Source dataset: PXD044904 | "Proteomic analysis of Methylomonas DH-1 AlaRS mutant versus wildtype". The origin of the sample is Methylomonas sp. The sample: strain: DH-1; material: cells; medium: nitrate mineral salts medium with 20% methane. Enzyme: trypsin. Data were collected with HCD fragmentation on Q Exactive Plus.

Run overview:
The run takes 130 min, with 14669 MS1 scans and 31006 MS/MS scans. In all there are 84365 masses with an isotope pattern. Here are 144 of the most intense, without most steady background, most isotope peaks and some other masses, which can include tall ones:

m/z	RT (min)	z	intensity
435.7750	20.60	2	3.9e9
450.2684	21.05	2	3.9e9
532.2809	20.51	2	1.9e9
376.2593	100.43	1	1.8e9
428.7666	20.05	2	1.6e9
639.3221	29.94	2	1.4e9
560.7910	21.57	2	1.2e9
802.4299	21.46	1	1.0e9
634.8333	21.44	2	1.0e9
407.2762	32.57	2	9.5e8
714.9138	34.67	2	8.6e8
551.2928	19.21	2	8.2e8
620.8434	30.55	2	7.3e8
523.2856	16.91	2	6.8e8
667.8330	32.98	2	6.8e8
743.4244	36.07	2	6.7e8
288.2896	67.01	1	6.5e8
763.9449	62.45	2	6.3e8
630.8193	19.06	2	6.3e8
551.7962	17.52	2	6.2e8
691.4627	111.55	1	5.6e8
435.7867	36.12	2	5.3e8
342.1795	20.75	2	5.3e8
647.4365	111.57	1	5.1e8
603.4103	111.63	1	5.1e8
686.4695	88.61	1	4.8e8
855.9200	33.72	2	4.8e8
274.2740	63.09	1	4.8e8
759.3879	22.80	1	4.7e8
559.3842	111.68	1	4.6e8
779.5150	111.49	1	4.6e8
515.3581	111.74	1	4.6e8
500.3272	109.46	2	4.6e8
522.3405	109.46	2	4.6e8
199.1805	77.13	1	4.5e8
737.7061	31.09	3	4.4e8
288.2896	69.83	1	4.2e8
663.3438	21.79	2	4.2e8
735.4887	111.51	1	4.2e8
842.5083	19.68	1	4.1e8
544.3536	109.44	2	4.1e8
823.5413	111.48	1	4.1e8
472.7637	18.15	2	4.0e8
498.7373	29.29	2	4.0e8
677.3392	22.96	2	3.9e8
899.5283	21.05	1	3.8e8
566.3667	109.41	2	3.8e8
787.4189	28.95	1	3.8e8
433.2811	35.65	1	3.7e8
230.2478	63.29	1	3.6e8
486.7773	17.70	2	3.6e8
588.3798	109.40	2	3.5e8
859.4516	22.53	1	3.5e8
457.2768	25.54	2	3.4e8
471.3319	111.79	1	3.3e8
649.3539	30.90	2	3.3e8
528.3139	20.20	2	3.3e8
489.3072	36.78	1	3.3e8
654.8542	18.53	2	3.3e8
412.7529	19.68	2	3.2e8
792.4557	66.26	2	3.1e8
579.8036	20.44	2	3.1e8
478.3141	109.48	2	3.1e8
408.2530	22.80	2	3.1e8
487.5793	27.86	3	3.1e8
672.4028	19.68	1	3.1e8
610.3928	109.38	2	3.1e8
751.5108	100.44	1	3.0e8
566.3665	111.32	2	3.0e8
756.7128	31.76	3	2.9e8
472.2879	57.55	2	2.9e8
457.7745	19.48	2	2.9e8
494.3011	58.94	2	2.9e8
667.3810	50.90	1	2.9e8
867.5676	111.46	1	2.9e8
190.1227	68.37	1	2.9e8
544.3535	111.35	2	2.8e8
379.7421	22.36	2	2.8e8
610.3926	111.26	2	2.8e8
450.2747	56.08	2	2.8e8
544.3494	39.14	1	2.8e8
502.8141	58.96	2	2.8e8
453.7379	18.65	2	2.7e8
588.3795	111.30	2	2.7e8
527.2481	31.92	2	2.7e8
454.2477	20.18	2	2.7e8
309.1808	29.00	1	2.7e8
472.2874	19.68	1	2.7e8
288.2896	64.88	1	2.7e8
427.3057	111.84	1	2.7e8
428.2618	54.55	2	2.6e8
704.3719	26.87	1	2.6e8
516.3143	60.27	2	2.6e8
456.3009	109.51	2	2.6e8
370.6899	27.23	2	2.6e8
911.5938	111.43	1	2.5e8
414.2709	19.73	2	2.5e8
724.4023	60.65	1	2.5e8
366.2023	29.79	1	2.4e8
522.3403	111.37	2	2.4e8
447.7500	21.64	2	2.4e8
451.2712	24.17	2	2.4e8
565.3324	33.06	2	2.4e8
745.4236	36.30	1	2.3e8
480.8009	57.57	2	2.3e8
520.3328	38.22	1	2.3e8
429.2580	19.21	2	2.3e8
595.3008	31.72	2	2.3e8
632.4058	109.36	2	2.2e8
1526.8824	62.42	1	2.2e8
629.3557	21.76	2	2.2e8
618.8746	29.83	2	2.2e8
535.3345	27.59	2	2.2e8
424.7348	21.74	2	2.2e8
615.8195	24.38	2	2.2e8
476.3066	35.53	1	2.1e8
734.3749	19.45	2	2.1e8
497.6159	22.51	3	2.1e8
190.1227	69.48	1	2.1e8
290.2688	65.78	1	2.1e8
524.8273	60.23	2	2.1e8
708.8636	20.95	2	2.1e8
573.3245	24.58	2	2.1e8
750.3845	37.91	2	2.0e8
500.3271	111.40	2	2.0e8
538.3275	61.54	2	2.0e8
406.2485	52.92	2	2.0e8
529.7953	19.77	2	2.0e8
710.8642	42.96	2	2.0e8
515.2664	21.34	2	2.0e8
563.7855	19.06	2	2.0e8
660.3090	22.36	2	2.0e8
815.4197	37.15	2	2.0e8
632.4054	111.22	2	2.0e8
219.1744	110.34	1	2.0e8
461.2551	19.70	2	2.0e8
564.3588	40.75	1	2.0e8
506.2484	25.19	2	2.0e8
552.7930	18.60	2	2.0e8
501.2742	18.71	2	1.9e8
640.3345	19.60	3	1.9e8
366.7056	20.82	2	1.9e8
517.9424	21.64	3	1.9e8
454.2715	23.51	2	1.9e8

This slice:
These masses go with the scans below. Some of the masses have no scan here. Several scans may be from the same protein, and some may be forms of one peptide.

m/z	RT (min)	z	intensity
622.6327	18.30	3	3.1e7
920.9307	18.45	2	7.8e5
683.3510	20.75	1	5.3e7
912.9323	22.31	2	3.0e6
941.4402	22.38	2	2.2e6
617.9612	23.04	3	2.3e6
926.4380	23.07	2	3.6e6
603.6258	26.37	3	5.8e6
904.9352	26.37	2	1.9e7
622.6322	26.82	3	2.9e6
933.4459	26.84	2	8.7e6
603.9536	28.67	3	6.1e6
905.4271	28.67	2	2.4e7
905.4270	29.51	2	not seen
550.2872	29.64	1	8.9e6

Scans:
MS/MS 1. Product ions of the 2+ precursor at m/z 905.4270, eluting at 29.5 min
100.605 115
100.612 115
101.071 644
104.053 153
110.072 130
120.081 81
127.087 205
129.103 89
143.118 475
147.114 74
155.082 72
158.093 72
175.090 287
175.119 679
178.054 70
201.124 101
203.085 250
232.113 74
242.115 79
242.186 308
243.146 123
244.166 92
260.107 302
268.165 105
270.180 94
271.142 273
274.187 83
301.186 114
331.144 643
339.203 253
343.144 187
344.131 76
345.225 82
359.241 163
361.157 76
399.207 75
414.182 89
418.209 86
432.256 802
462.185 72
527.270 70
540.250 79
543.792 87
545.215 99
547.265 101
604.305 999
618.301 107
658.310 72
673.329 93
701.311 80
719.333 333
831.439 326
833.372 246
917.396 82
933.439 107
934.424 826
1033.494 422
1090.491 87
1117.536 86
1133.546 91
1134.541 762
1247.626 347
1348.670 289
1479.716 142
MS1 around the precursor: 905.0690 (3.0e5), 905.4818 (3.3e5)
Call: AMQMTLTVTNN[+0.9840]GDSAVR (high)
Source protein: Methane monooxygenase/ammonia monooxygenase subunit B (A1356_09490, A0A291IPR5, Methylomonas koyamae)
Annotated peaks: {"y_6": 604.305, "y_9": 934.424, "y_4": 432.256, "y_11": 1134.541, "y_1": 175.119, "Imm-Q": 101.071, "b_3": 331.144, "y_10": 1033.494, "y_12": 1247.626, "y_7": 719.333, "int. MQ": 260.107, "y_13": 1348.670, "a_2": 175.090, "b_2": 203.085, "y_8": 833.372, "int. QMT-H2O": 343.144, "Imm-M": 104.053, "y_14": 1479.716, "int. TV": 201.124, "y_2": 274.187, "y_3": 345.225, "y_9-NH3": 917.396, "int. QMT": 361.157, "int. MQ-CO": 232.113, "b_4": 462.185, "b_6-H2O": 658.310, "y_1-NH3": 158.093}

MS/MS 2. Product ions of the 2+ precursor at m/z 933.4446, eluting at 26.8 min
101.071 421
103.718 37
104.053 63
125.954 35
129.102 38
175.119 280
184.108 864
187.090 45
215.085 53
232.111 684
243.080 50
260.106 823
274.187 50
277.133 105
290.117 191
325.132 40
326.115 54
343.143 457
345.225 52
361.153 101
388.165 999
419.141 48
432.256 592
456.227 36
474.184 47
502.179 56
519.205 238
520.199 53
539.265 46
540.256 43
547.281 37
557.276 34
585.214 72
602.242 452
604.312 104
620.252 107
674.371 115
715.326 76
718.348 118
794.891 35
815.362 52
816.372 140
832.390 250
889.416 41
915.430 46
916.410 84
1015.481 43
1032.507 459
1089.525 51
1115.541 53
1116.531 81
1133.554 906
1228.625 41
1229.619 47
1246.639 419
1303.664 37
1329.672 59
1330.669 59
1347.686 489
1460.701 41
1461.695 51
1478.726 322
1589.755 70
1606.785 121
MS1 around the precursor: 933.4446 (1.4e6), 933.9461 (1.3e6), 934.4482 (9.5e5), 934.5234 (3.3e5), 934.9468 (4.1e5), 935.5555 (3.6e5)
Against scan 1, this peptide measures about 56.04 Da heavier. Recurring here: scan 1's y_1, y_2, y_3 and y_4.
Call: [+57.0215]-AMQMTLTVTNNGDSAVR (low); or AM[+57.0215]QMTLTVTNNGDSAVR (very low)
Source protein: Methane monooxygenase/ammonia monooxygenase subunit B (A1356_09490, A0A291IPR5, Methylomonas koyamae), if the peptide is right
Annotated peaks (top candidate): {"b_3": 388.165, "y_11": 1133.554, "b_2": 260.106, "a_2": 232.111, "y_4": 432.256, "y_13": 1347.686, "y_10": 1032.507, "int. QMT-H2O": 343.143, "b_5-H2O": 602.242, "a_1": 101.071, "y_12": 1246.639, "y_14": 1478.726, "y_1": 175.119, "y_8": 832.390, "b_4": 519.205, "b_7-H2O": 816.372, "y_15": 1606.785, "y_7": 718.348, "b_5": 620.252, "int. QMT": 361.153, "y_11-NH3": 1116.531, "b_6-H2O": 715.326, "y_15-NH3": 1589.755, "Imm-M": 104.053, "y_13-NH3": 1330.669, "y_13-H2O": 1329.672, "b_4-NH3": 502.179, "y_11-H2O": 1115.541, "y_8-NH3": 815.362, "y_3": 345.225, "y_14-NH3": 1461.695, "y_2": 274.187, "y_12-NH3": 1229.619, "y_10-NH3": 1015.481, "y_12-H2O": 1228.625, "y_5": 547.281, "y_15-H2O^2": 794.891}

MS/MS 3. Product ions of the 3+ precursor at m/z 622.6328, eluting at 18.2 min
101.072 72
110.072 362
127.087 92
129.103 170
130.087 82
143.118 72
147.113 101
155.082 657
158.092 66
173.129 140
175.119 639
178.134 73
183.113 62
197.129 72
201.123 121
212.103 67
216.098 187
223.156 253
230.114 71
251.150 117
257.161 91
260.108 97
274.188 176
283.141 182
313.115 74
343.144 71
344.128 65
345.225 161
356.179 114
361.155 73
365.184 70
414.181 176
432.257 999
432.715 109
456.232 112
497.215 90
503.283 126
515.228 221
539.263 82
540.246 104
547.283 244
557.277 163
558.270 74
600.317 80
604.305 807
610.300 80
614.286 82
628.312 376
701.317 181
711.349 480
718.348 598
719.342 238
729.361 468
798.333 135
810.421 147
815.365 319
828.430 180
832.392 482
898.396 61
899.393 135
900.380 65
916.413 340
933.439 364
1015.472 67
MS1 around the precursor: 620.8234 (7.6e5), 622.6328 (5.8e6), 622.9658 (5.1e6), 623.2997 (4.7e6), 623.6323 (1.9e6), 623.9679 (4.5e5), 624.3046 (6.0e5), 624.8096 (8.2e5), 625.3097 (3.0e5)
Compared with scan 1, this peptide measures about 56.04 Da heavier. The peaks in common include that scan's y_1, y_2, y_3, y_4 and y_6.
Call: [+57.0215]-AMQMTLTVTNNGDSAVR (medium)
Source protein: Methane monooxygenase/ammonia monooxygenase subunit B (A1356_09490, A0A291IPR5, Methylomonas koyamae), if the peptide is right
Annotated peaks: {"y_4": 432.257, "y_6": 604.305, "y_1": 175.119, "y_7": 718.348, "y_8": 832.392, "y_8-NH3": 815.365, "y_5": 547.283, "int. TN": 216.098, "y_7-NH3": 701.317, "y_2": 274.188, "y_3": 345.225, "int. TV-CO": 173.129, "int. TV": 201.123, "b_2": 260.108, "y_2-NH3": 257.161, "y_11-H2O^2": 558.270, "int. QMT": 361.155, "a_1": 101.072, "int. QMT-H2O": 343.144, "y_10-NH3": 1015.472, "y_1-NH3": 158.092, "int. TV-H2O": 183.113}

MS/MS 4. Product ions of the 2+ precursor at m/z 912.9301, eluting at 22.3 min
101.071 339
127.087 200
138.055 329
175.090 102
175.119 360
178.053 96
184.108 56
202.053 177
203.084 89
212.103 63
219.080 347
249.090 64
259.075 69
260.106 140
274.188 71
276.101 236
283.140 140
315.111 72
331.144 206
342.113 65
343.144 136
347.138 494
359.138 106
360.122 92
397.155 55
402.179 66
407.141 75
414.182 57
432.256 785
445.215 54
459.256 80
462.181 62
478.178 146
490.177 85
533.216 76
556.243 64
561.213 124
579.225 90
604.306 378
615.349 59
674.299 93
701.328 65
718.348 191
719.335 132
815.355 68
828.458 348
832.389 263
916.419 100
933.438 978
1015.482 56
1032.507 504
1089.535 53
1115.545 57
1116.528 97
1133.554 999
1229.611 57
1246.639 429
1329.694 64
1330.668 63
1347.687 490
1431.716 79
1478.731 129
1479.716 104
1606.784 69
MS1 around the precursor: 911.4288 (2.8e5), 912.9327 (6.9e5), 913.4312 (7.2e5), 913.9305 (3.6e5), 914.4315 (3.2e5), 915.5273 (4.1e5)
Against scan 1, the neutral mass is about 15.01 Da heavier. Shared peaks include that scan's y_1, y_2, y_4 and y_6.
Call: AM[+15.9949]QMTLTVTNNGDSAVR (high)
Source protein: Methane monooxygenase/ammonia monooxygenase subunit B (A1356_09490, A0A291IPR5, Methylomonas koyamae)
Annotated peaks: {"y_11": 1133.554, "y_9": 933.438, "y_4": 432.256, "y_10": 1032.507, "b_3": 347.138, "y_13": 1347.687, "y_12": 1246.639, "y_6": 604.306, "y_1": 175.119, "b_2": 219.080, "Imm-Q": 101.071, "y_8": 832.389, "int. M[+15.9949]Q": 276.101, "y_7": 718.348, "b_4": 478.178, "int. QM": 260.106, "b_3-CH4SO": 283.140, "y_14": 1478.731, "b_5-H2O": 561.213, "y_9-NH3": 916.419, "y_11-NH3": 1116.528, "b_6-H2O": 674.299, "b_5": 579.225, "int. M[+15.9949]QM": 407.141, "y_2": 274.188, "y_15": 1606.784, "y_13-NH3": 1330.668, "y_12-NH3": 1229.611, "y_11-H2O": 1115.545, "b_4-CH4SO": 414.182, "y_10-NH3": 1015.482}

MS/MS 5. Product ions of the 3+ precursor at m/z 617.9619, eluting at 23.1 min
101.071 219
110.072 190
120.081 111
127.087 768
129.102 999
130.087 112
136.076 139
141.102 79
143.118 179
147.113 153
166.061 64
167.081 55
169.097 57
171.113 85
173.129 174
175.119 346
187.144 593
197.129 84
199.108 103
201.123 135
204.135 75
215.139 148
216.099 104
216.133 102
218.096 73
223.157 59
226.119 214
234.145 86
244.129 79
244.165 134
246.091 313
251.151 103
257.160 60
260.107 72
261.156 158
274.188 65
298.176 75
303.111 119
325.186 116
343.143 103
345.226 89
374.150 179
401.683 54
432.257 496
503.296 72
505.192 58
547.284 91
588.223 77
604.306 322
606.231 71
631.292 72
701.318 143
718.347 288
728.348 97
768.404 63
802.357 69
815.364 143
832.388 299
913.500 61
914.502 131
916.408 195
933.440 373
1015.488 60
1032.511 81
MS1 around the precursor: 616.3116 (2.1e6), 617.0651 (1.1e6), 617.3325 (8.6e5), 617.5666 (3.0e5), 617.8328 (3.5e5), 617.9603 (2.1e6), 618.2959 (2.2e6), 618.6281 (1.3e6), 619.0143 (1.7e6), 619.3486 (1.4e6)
Compared with scan 4, the neutral mass is about 27.02 Da heavier. Recurring here: scan 4's y_1, y_2, y_4, y_6, y_7, y_8, y_9 and y_10. Shifted by that mass: that scan's b_2 to 246.091, b_3 to 374.150, b_4 to 505.192.
Call: [+43.0058]-AMQMTLTVTNNGDSAVR (fairly high)
Source protein: Methane monooxygenase/ammonia monooxygenase subunit B (A1356_09490, A0A291IPR5, Methylomonas koyamae)
Annotated peaks: {"y_4": 432.257, "y_9": 933.440, "y_1": 175.119, "y_6": 604.306, "b_2": 246.091, "y_8": 832.388, "y_7": 718.347, "Imm-Q": 101.071, "y_9-NH3": 916.408, "b_3": 374.150, "y_8-NH3": 815.364, "b_6-H2O": 701.318, "y_5": 547.284, "y_3": 345.226, "y_10": 1032.511, "b_5-H2O": 588.223, "a_2": 218.096, "b_7-H2O": 802.357, "y_2": 274.188, "y_2-NH3": 257.160, "y_10-NH3": 1015.488, "b_4": 505.192}

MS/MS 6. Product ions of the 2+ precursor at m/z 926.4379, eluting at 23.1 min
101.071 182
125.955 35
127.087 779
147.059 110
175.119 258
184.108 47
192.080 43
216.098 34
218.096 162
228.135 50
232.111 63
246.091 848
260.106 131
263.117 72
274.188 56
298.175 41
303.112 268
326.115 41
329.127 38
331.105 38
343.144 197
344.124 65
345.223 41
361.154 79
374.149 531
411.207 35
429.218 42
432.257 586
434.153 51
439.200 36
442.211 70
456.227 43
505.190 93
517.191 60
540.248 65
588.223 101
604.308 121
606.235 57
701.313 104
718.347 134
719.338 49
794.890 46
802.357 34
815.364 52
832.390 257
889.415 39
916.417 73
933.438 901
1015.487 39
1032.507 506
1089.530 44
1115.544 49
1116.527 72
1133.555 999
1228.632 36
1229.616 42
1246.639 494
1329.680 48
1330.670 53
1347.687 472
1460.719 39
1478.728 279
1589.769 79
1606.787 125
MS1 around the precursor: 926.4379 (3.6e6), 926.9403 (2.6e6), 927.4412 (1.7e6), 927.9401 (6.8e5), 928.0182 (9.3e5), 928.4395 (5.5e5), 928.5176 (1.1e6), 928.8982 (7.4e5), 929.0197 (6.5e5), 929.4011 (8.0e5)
Same neutral mass as scan 5, in a different charge state and at about the same time. Recurring here: scan 5's y_2, y_3, y_4, y_6, y_7, y_8, y_9 and y_10.
Call: [+43.0058]-AMQMTLTVTNNGDSAVR (medium)
Source protein: Methane monooxygenase/ammonia monooxygenase subunit B (A1356_09490, A0A291IPR5, Methylomonas koyamae), if the peptide is right
Annotated peaks: {"y_11": 1133.555, "y_9": 933.438, "b_2": 246.091, "y_4": 432.257, "b_3": 374.149, "y_10": 1032.507, "y_12": 1246.639, "y_13": 1347.687, "y_14": 1478.728, "y_1": 175.119, "y_8": 832.390, "int. QMT-H2O": 343.144, "Imm-Q": 101.071, "a_2": 218.096, "y_7": 718.347, "int. MQ": 260.106, "y_15": 1606.787, "y_6": 604.308, "b_6-H2O": 701.313, "b_5-H2O": 588.223, "b_4": 505.190, "int. QMT": 361.154, "y_15-NH3": 1589.769, "y_9-NH3": 916.417, "b_10-H2O": 1116.527, "int. MQ-CO": 232.111, "b_5": 606.235, "y_2": 274.188, "y_13-NH3": 1330.670, "y_8-NH3": 815.364, "y_11-H2O": 1115.544, "y_13-H2O": 1329.680, "y_15-H2O^2": 794.890, "y_12-NH3": 1229.616, "y_3": 345.223, "y_10-NH3": 1015.487, "y_14-H2O": 1460.719, "y_12-H2O": 1228.632, "int. TN": 216.098, "b_7-H2O": 802.357}

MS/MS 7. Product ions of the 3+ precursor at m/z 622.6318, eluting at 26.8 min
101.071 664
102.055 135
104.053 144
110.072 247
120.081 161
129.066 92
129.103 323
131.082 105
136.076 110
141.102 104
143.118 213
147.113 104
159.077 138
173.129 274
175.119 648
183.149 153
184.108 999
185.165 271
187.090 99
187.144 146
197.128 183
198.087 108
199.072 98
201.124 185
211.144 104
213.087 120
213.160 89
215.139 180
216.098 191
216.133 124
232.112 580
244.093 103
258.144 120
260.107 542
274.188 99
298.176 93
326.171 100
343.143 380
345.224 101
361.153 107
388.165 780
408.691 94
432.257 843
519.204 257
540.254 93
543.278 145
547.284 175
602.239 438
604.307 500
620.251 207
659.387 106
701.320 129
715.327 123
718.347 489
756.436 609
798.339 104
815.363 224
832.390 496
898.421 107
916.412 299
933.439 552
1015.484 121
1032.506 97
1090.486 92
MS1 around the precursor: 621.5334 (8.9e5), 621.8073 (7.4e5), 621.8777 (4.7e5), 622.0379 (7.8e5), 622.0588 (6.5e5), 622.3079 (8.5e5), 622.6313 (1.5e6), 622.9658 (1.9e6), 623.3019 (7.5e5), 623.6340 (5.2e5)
Compared with scan 5, this peptide measures about 14.01 Da heavier. Shared peaks include scan 5's y_2, y_3, y_4, y_5, y_6, y_7, y_8 and y_10. Shifted by that mass: that scan's b_2 to 260.107, b_3 to 388.165, b_4 to 519.204.
Call: [+57.0215]-AMQMTLTVTNNGDSAVR (fairly high)
Source protein: Methane monooxygenase/ammonia monooxygenase subunit B (A1356_09490, A0A291IPR5, Methylomonas koyamae)
Annotated peaks: {"y_4": 432.257, "b_3": 388.165, "a_1": 101.071, "y_1": 175.119, "a_2": 232.112, "b_2": 260.107, "y_6": 604.307, "y_8": 832.390, "y_7": 718.347, "b_5-H2O": 602.239, "int. QMT-H2O": 343.143, "int. TV-CO": 173.129, "b_4": 519.204, "y_8-NH3": 815.363, "b_5": 620.251, "int. TN": 216.098, "int. TV": 201.124, "int. TL-H2O": 197.128, "int. TL": 215.139, "y_5": 547.284, "int. TL-CO": 187.144, "Imm-M": 104.053, "int. SA": 159.077, "y_7-NH3": 701.320, "b_6-H2O": 715.327, "y_10-NH3": 1015.484, "int. SAV": 258.144, "int. TN-H2O": 198.087, "int. QMT": 361.153, "int. SA-CO": 131.082, "y_3": 345.224, "y_2": 274.188, "y_10": 1032.506, "b_1": 129.066}

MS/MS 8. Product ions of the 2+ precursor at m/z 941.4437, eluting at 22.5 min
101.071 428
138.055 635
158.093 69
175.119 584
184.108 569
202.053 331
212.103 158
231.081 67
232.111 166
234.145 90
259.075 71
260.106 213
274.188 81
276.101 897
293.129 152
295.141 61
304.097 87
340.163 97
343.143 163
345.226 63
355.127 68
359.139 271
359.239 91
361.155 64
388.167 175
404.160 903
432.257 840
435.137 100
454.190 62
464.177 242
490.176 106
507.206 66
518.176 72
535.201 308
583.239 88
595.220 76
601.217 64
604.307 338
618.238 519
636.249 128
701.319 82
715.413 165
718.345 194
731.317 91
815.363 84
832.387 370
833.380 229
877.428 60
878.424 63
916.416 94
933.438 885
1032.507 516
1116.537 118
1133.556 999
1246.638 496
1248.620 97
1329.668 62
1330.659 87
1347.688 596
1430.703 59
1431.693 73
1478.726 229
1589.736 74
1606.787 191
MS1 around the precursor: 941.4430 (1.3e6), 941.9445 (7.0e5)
Compared with scan 4, this peptide measures about 57.03 Da heavier. Recurring here: scan 4's y_8, y_9, y_10, y_11, y_12, y_13, y_14 and y_15. Moved by the same mass: scan 4's b_2 to 276.101, b_3 to 404.160, b_4 to 535.201, b_5 to 636.249.
Call: [+57.0215]-AM[+15.9949]QMTLTVTNNGDSAVR (fairly high)
Source protein: Methane monooxygenase/ammonia monooxygenase subunit B (A1356_09490, A0A291IPR5, Methylomonas koyamae)
Annotated peaks: {"y_11": 1133.556, "b_3": 404.160, "b_2": 276.101, "y_9": 933.438, "y_4": 432.257, "y_13": 1347.688, "y_1": 175.119, "b_5-H2O": 618.238, "y_10": 1032.507, "y_12": 1246.638, "a_1": 101.071, "y_8": 832.387, "y_6": 604.307, "b_4": 535.201, "y_14": 1478.726, "int. QM": 260.106, "y_7": 718.345, "y_15": 1606.787, "int. QM-CO": 232.111, "int. QMT-H2O": 343.143, "b_2-CH4SO": 212.103, "b_5": 636.249, "y_11-NH3": 1116.537, "b_3-CH4SO": 340.163, "y_9-NH3": 916.416, "b_6-H2O": 731.317, "y_13-NH3": 1330.659, "y_8-NH3": 815.363, "y_7-NH3": 701.319, "y_2": 274.188, "b_4-NH3": 518.176, "y_1-NH3": 158.093, "a_4": 507.206, "int. QMT": 361.155, "y_3": 345.226, "y_13-H2O": 1329.668}

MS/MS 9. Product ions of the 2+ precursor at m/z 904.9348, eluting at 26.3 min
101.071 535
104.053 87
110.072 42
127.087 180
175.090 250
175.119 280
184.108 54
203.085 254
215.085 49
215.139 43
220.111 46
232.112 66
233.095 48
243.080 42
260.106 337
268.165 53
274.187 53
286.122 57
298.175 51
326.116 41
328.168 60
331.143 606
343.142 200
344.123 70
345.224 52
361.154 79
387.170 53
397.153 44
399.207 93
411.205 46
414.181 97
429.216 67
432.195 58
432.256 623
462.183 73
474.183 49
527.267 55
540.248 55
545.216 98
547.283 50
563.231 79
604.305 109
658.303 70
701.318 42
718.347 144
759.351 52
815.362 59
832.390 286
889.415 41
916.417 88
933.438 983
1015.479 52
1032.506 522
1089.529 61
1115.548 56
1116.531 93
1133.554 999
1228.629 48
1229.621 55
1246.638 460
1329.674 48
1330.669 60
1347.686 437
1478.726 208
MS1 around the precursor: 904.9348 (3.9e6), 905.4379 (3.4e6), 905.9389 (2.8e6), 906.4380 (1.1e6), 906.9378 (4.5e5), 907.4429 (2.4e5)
Against scan 7, the neutral mass is about 57.02 Da lighter. The peaks in common include scan 7's y_2, y_3, y_4, y_5, y_6, y_7, y_8 and y_10. Shifted by that mass: that scan's b_2 to 203.085, b_3 to 331.143, b_4 to 462.183, b_5 to 563.231.
Call: AMQMTLTVTNNGDSAVR (high)
Source protein: Methane monooxygenase/ammonia monooxygenase subunit B (A1356_09490, A0A291IPR5, Methylomonas koyamae)
Annotated peaks: {"y_11": 1133.554, "y_9": 933.438, "y_4": 432.256, "b_3": 331.143, "Imm-Q": 101.071, "y_10": 1032.506, "y_12": 1246.638, "y_13": 1347.686, "int. MQ": 260.106, "y_8": 832.390, "y_1": 175.119, "b_2": 203.085, "a_2": 175.090, "y_14": 1478.726, "int. QMT-H2O": 343.142, "y_7": 718.347, "y_6": 604.305, "b_5-H2O": 545.216, "y_11-NH3": 1116.531, "y_9-NH3": 916.417, "Imm-M": 104.053, "int. QMT": 361.154, "b_5": 563.231, "b_4": 462.183, "b_6-H2O": 658.303, "int. MQ-CO": 232.112, "y_13-NH3": 1330.669, "y_8-NH3": 815.362, "y_11-H2O": 1115.548, "y_12-NH3": 1229.621, "y_2": 274.187, "b_7-H2O": 759.351, "y_3": 345.224, "y_10-NH3": 1015.479, "y_5": 547.283, "int. MT-H2O": 215.085, "y_13-H2O": 1329.674, "y_12-H2O": 1228.629, "int. MT": 233.095, "int. TL": 215.139, "y_7-NH3": 701.318}

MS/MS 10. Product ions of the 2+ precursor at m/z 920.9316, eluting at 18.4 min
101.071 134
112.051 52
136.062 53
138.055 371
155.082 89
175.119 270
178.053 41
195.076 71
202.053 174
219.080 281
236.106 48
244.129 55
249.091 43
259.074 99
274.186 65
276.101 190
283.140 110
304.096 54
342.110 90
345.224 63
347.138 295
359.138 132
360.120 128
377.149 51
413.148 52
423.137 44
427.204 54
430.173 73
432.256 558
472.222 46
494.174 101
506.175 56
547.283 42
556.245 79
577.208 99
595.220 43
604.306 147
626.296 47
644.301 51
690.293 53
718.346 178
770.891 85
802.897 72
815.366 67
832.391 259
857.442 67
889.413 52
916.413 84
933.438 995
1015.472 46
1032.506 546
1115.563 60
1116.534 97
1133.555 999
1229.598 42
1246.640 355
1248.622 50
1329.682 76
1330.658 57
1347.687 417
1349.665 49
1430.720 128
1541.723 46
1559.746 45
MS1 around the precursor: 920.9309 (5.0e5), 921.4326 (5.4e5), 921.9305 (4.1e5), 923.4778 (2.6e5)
Relative to scan 4, this peptide measures about 16.00 Da heavier. Recurring here: that scan's y_6, y_7, y_8, y_9, y_10, y_11, y_12 and y_13. Shifted by that mass: scan 4's b_4 to 494.174, b_5 to 595.220.
Call: AM[+15.9949]QM[+15.9949]TLTVTNNGDSAVR (high)
Source protein: Methane monooxygenase/ammonia monooxygenase subunit B (A1356_09490, A0A291IPR5, Methylomonas koyamae)
Annotated peaks: {"y_11": 1133.555, "y_9": 933.438, "y_4": 432.256, "y_10": 1032.506, "y_13": 1347.687, "y_12": 1246.640, "b_3": 347.138, "b_2": 219.080, "y_1": 175.119, "y_8": 832.391, "int. M[+15.9949]Q": 276.101, "y_7": 718.346, "y_6": 604.306, "Imm-Q": 101.071, "int. QM[+15.9949]T-H2O": 359.138, "y_14-CH4SO": 1430.720, "b_3-CH4SO": 283.140, "b_4": 494.174, "b_5-H2O": 577.208, "y_11-NH3": 1116.534, "b_2-CH4SO": 155.082, "y_9-NH3": 916.413, "y_13-H2O": 1329.682, "b_4-CH4SO": 430.173, "y_8-NH3": 815.366, "y_2": 274.186, "y_3": 345.224, "y_13-NH3": 1330.658, "b_6-H2O": 690.293, "int. QM[+15.9949]T": 377.149, "y_10-NH3": 1015.472, "int. M[+15.9949]QM[+15.9949]": 423.137, "int. M[+15.9949]T": 249.091, "b_5": 595.220, "y_5": 547.283}

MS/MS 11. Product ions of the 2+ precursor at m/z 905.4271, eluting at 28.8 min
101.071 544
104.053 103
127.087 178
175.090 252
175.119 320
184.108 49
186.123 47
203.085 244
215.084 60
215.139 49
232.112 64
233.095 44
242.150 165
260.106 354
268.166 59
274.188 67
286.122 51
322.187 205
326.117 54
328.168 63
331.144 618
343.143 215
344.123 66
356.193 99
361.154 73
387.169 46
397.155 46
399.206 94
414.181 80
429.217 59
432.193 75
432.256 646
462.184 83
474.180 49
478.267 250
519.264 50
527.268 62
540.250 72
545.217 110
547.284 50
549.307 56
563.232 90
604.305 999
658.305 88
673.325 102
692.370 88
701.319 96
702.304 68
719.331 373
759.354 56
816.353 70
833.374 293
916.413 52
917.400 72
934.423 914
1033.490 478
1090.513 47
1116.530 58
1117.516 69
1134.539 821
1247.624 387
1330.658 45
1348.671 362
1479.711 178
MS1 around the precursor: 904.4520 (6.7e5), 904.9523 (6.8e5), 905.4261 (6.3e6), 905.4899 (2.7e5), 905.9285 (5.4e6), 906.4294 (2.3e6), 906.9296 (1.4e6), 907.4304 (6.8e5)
Same precursor as scan 1. Shared peaks include scan 1's y_7, y_8, y_9, y_10, y_11, y_12, y_13 and y_14.
Call: AMQMTLTVTNN[+0.9840]GDSAVR (high)
Source protein: Methane monooxygenase/ammonia monooxygenase subunit B (A1356_09490, A0A291IPR5, Methylomonas koyamae)
Annotated peaks: {"y_6": 604.305, "y_9": 934.423, "y_11": 1134.539, "y_4": 432.256, "b_3": 331.144, "Imm-Q": 101.071, "y_10": 1033.490, "y_12": 1247.624, "y_7": 719.331, "y_13": 1348.671, "int. MQ": 260.106, "y_1": 175.119, "y_8": 833.374, "a_2": 175.090, "b_2": 203.085, "int. QMT-H2O": 343.143, "y_14": 1479.711, "b_5-H2O": 545.217, "Imm-M": 104.053, "y_7-H2O": 701.319, "b_5": 563.232, "b_6-H2O": 658.305, "b_4": 462.184, "int. QMT": 361.154, "y_9-NH3": 917.400, "y_8-NH3": 816.353, "y_11-NH3": 1117.516, "y_7-NH3": 702.304, "y_2": 274.188, "int. MQ-CO": 232.112, "int. MT-H2O": 215.084, "y_11-H2O": 1116.530, "b_7-H2O": 759.354, "y_9-H2O": 916.413, "y_5": 547.284, "int. TL": 215.139, "y_13-H2O": 1330.658, "int. MT": 233.095}

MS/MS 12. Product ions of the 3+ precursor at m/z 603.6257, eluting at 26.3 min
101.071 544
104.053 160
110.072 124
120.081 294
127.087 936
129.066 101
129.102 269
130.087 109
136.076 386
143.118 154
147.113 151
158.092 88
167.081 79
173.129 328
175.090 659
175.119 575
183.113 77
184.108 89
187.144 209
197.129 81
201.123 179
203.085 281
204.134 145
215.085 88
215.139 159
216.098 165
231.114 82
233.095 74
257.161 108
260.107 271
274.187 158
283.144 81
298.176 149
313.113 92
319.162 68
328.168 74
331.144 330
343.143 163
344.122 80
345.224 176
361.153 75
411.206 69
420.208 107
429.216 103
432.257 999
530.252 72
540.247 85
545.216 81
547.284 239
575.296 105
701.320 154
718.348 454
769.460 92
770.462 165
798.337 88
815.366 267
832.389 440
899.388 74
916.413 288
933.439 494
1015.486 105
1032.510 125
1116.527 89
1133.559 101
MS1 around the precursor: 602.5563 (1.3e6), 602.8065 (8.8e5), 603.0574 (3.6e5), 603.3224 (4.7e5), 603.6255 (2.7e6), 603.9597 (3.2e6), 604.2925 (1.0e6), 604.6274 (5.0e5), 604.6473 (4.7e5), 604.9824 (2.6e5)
The same neutral mass as scan 9, at another charge and at about the same time. The peaks in common include scan 9's y_3, y_4, y_5, y_7, y_8, y_9, y_10 and y_11.
Call: AMQMTLTVTNNGDSAVR (high)
Source protein: Methane monooxygenase/ammonia monooxygenase subunit B (A1356_09490, A0A291IPR5, Methylomonas koyamae)
Annotated peaks: {"y_4": 432.257, "a_2": 175.090, "y_1": 175.119, "Imm-Q": 101.071, "y_9": 933.439, "y_7": 718.348, "y_8": 832.389, "b_3": 331.144, "int. TV-CO": 173.129, "y_9-NH3": 916.413, "b_2": 203.085, "int. MQ": 260.107, "y_8-NH3": 815.366, "y_5": 547.284, "int. TL-CO": 187.144, "int. TV": 201.123, "y_3": 345.224, "int. TN": 216.098, "int. QMT-H2O": 343.143, "Imm-M": 104.053, "int. TL": 215.139, "y_2": 274.187, "y_7-NH3": 701.320, "y_10": 1032.510, "y_2-NH3": 257.161, "y_10-NH3": 1015.486, "y_11": 1133.559, "y_11-NH3": 1116.527, "int. MT-H2O": 215.085, "y_1-NH3": 158.092, "b_5-H2O": 545.216, "int. TL-H2O": 197.129, "int. TV-H2O": 183.113, "int. QMT": 361.153, "int. MT": 233.095, "y_5-NH3": 530.252}

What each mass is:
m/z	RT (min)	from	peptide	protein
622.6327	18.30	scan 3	[+57.0215]-AMQMTLTVTNNGDSAVR (uncertain)	Methane monooxygenase/ammonia monooxygenase subunit B (A0A291IPR5), if the peptide is right
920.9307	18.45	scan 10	AM[+15.9949]QM[+15.9949]TLTVTNNGDSAVR	Methane monooxygenase/ammonia monooxygenase subunit B (A0A291IPR5)
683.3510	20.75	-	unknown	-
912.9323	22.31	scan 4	AM[+15.9949]QMTLTVTNNGDSAVR	Methane monooxygenase/ammonia monooxygenase subunit B (A0A291IPR5)
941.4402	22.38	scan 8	[+57.0215]-AM[+15.9949]QMTLTVTNNGDSAVR	Methane monooxygenase/ammonia monooxygenase subunit B (A0A291IPR5)
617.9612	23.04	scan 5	[+43.0058]-AMQMTLTVTNNGDSAVR	Methane monooxygenase/ammonia monooxygenase subunit B (A0A291IPR5)
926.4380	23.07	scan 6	[+43.0058]-AMQMTLTVTNNGDSAVR (uncertain)	Methane monooxygenase/ammonia monooxygenase subunit B (A0A291IPR5), if the peptide is right
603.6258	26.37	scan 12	AMQMTLTVTNNGDSAVR	Methane monooxygenase/ammonia monooxygenase subunit B (A0A291IPR5)
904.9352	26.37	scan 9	AMQMTLTVTNNGDSAVR	Methane monooxygenase/ammonia monooxygenase subunit B (A0A291IPR5)
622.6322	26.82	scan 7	[+57.0215]-AMQMTLTVTNNGDSAVR	Methane monooxygenase/ammonia monooxygenase subunit B (A0A291IPR5)
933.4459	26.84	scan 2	[+57.0215]-AMQMTLTVTNNGDSAVR (uncertain)	Methane monooxygenase/ammonia monooxygenase subunit B (A0A291IPR5), if the peptide is right
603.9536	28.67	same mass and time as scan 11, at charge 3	AMQMTLTVTNN[+0.9840]GDSAVR	Methane monooxygenase/ammonia monooxygenase subunit B (A0A291IPR5)
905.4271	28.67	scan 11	AMQMTLTVTNN[+0.9840]GDSAVR	Methane monooxygenase/ammonia monooxygenase subunit B (A0A291IPR5)
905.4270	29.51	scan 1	AMQMTLTVTNN[+0.9840]GDSAVR	Methane monooxygenase/ammonia monooxygenase subunit B (A0A291IPR5)
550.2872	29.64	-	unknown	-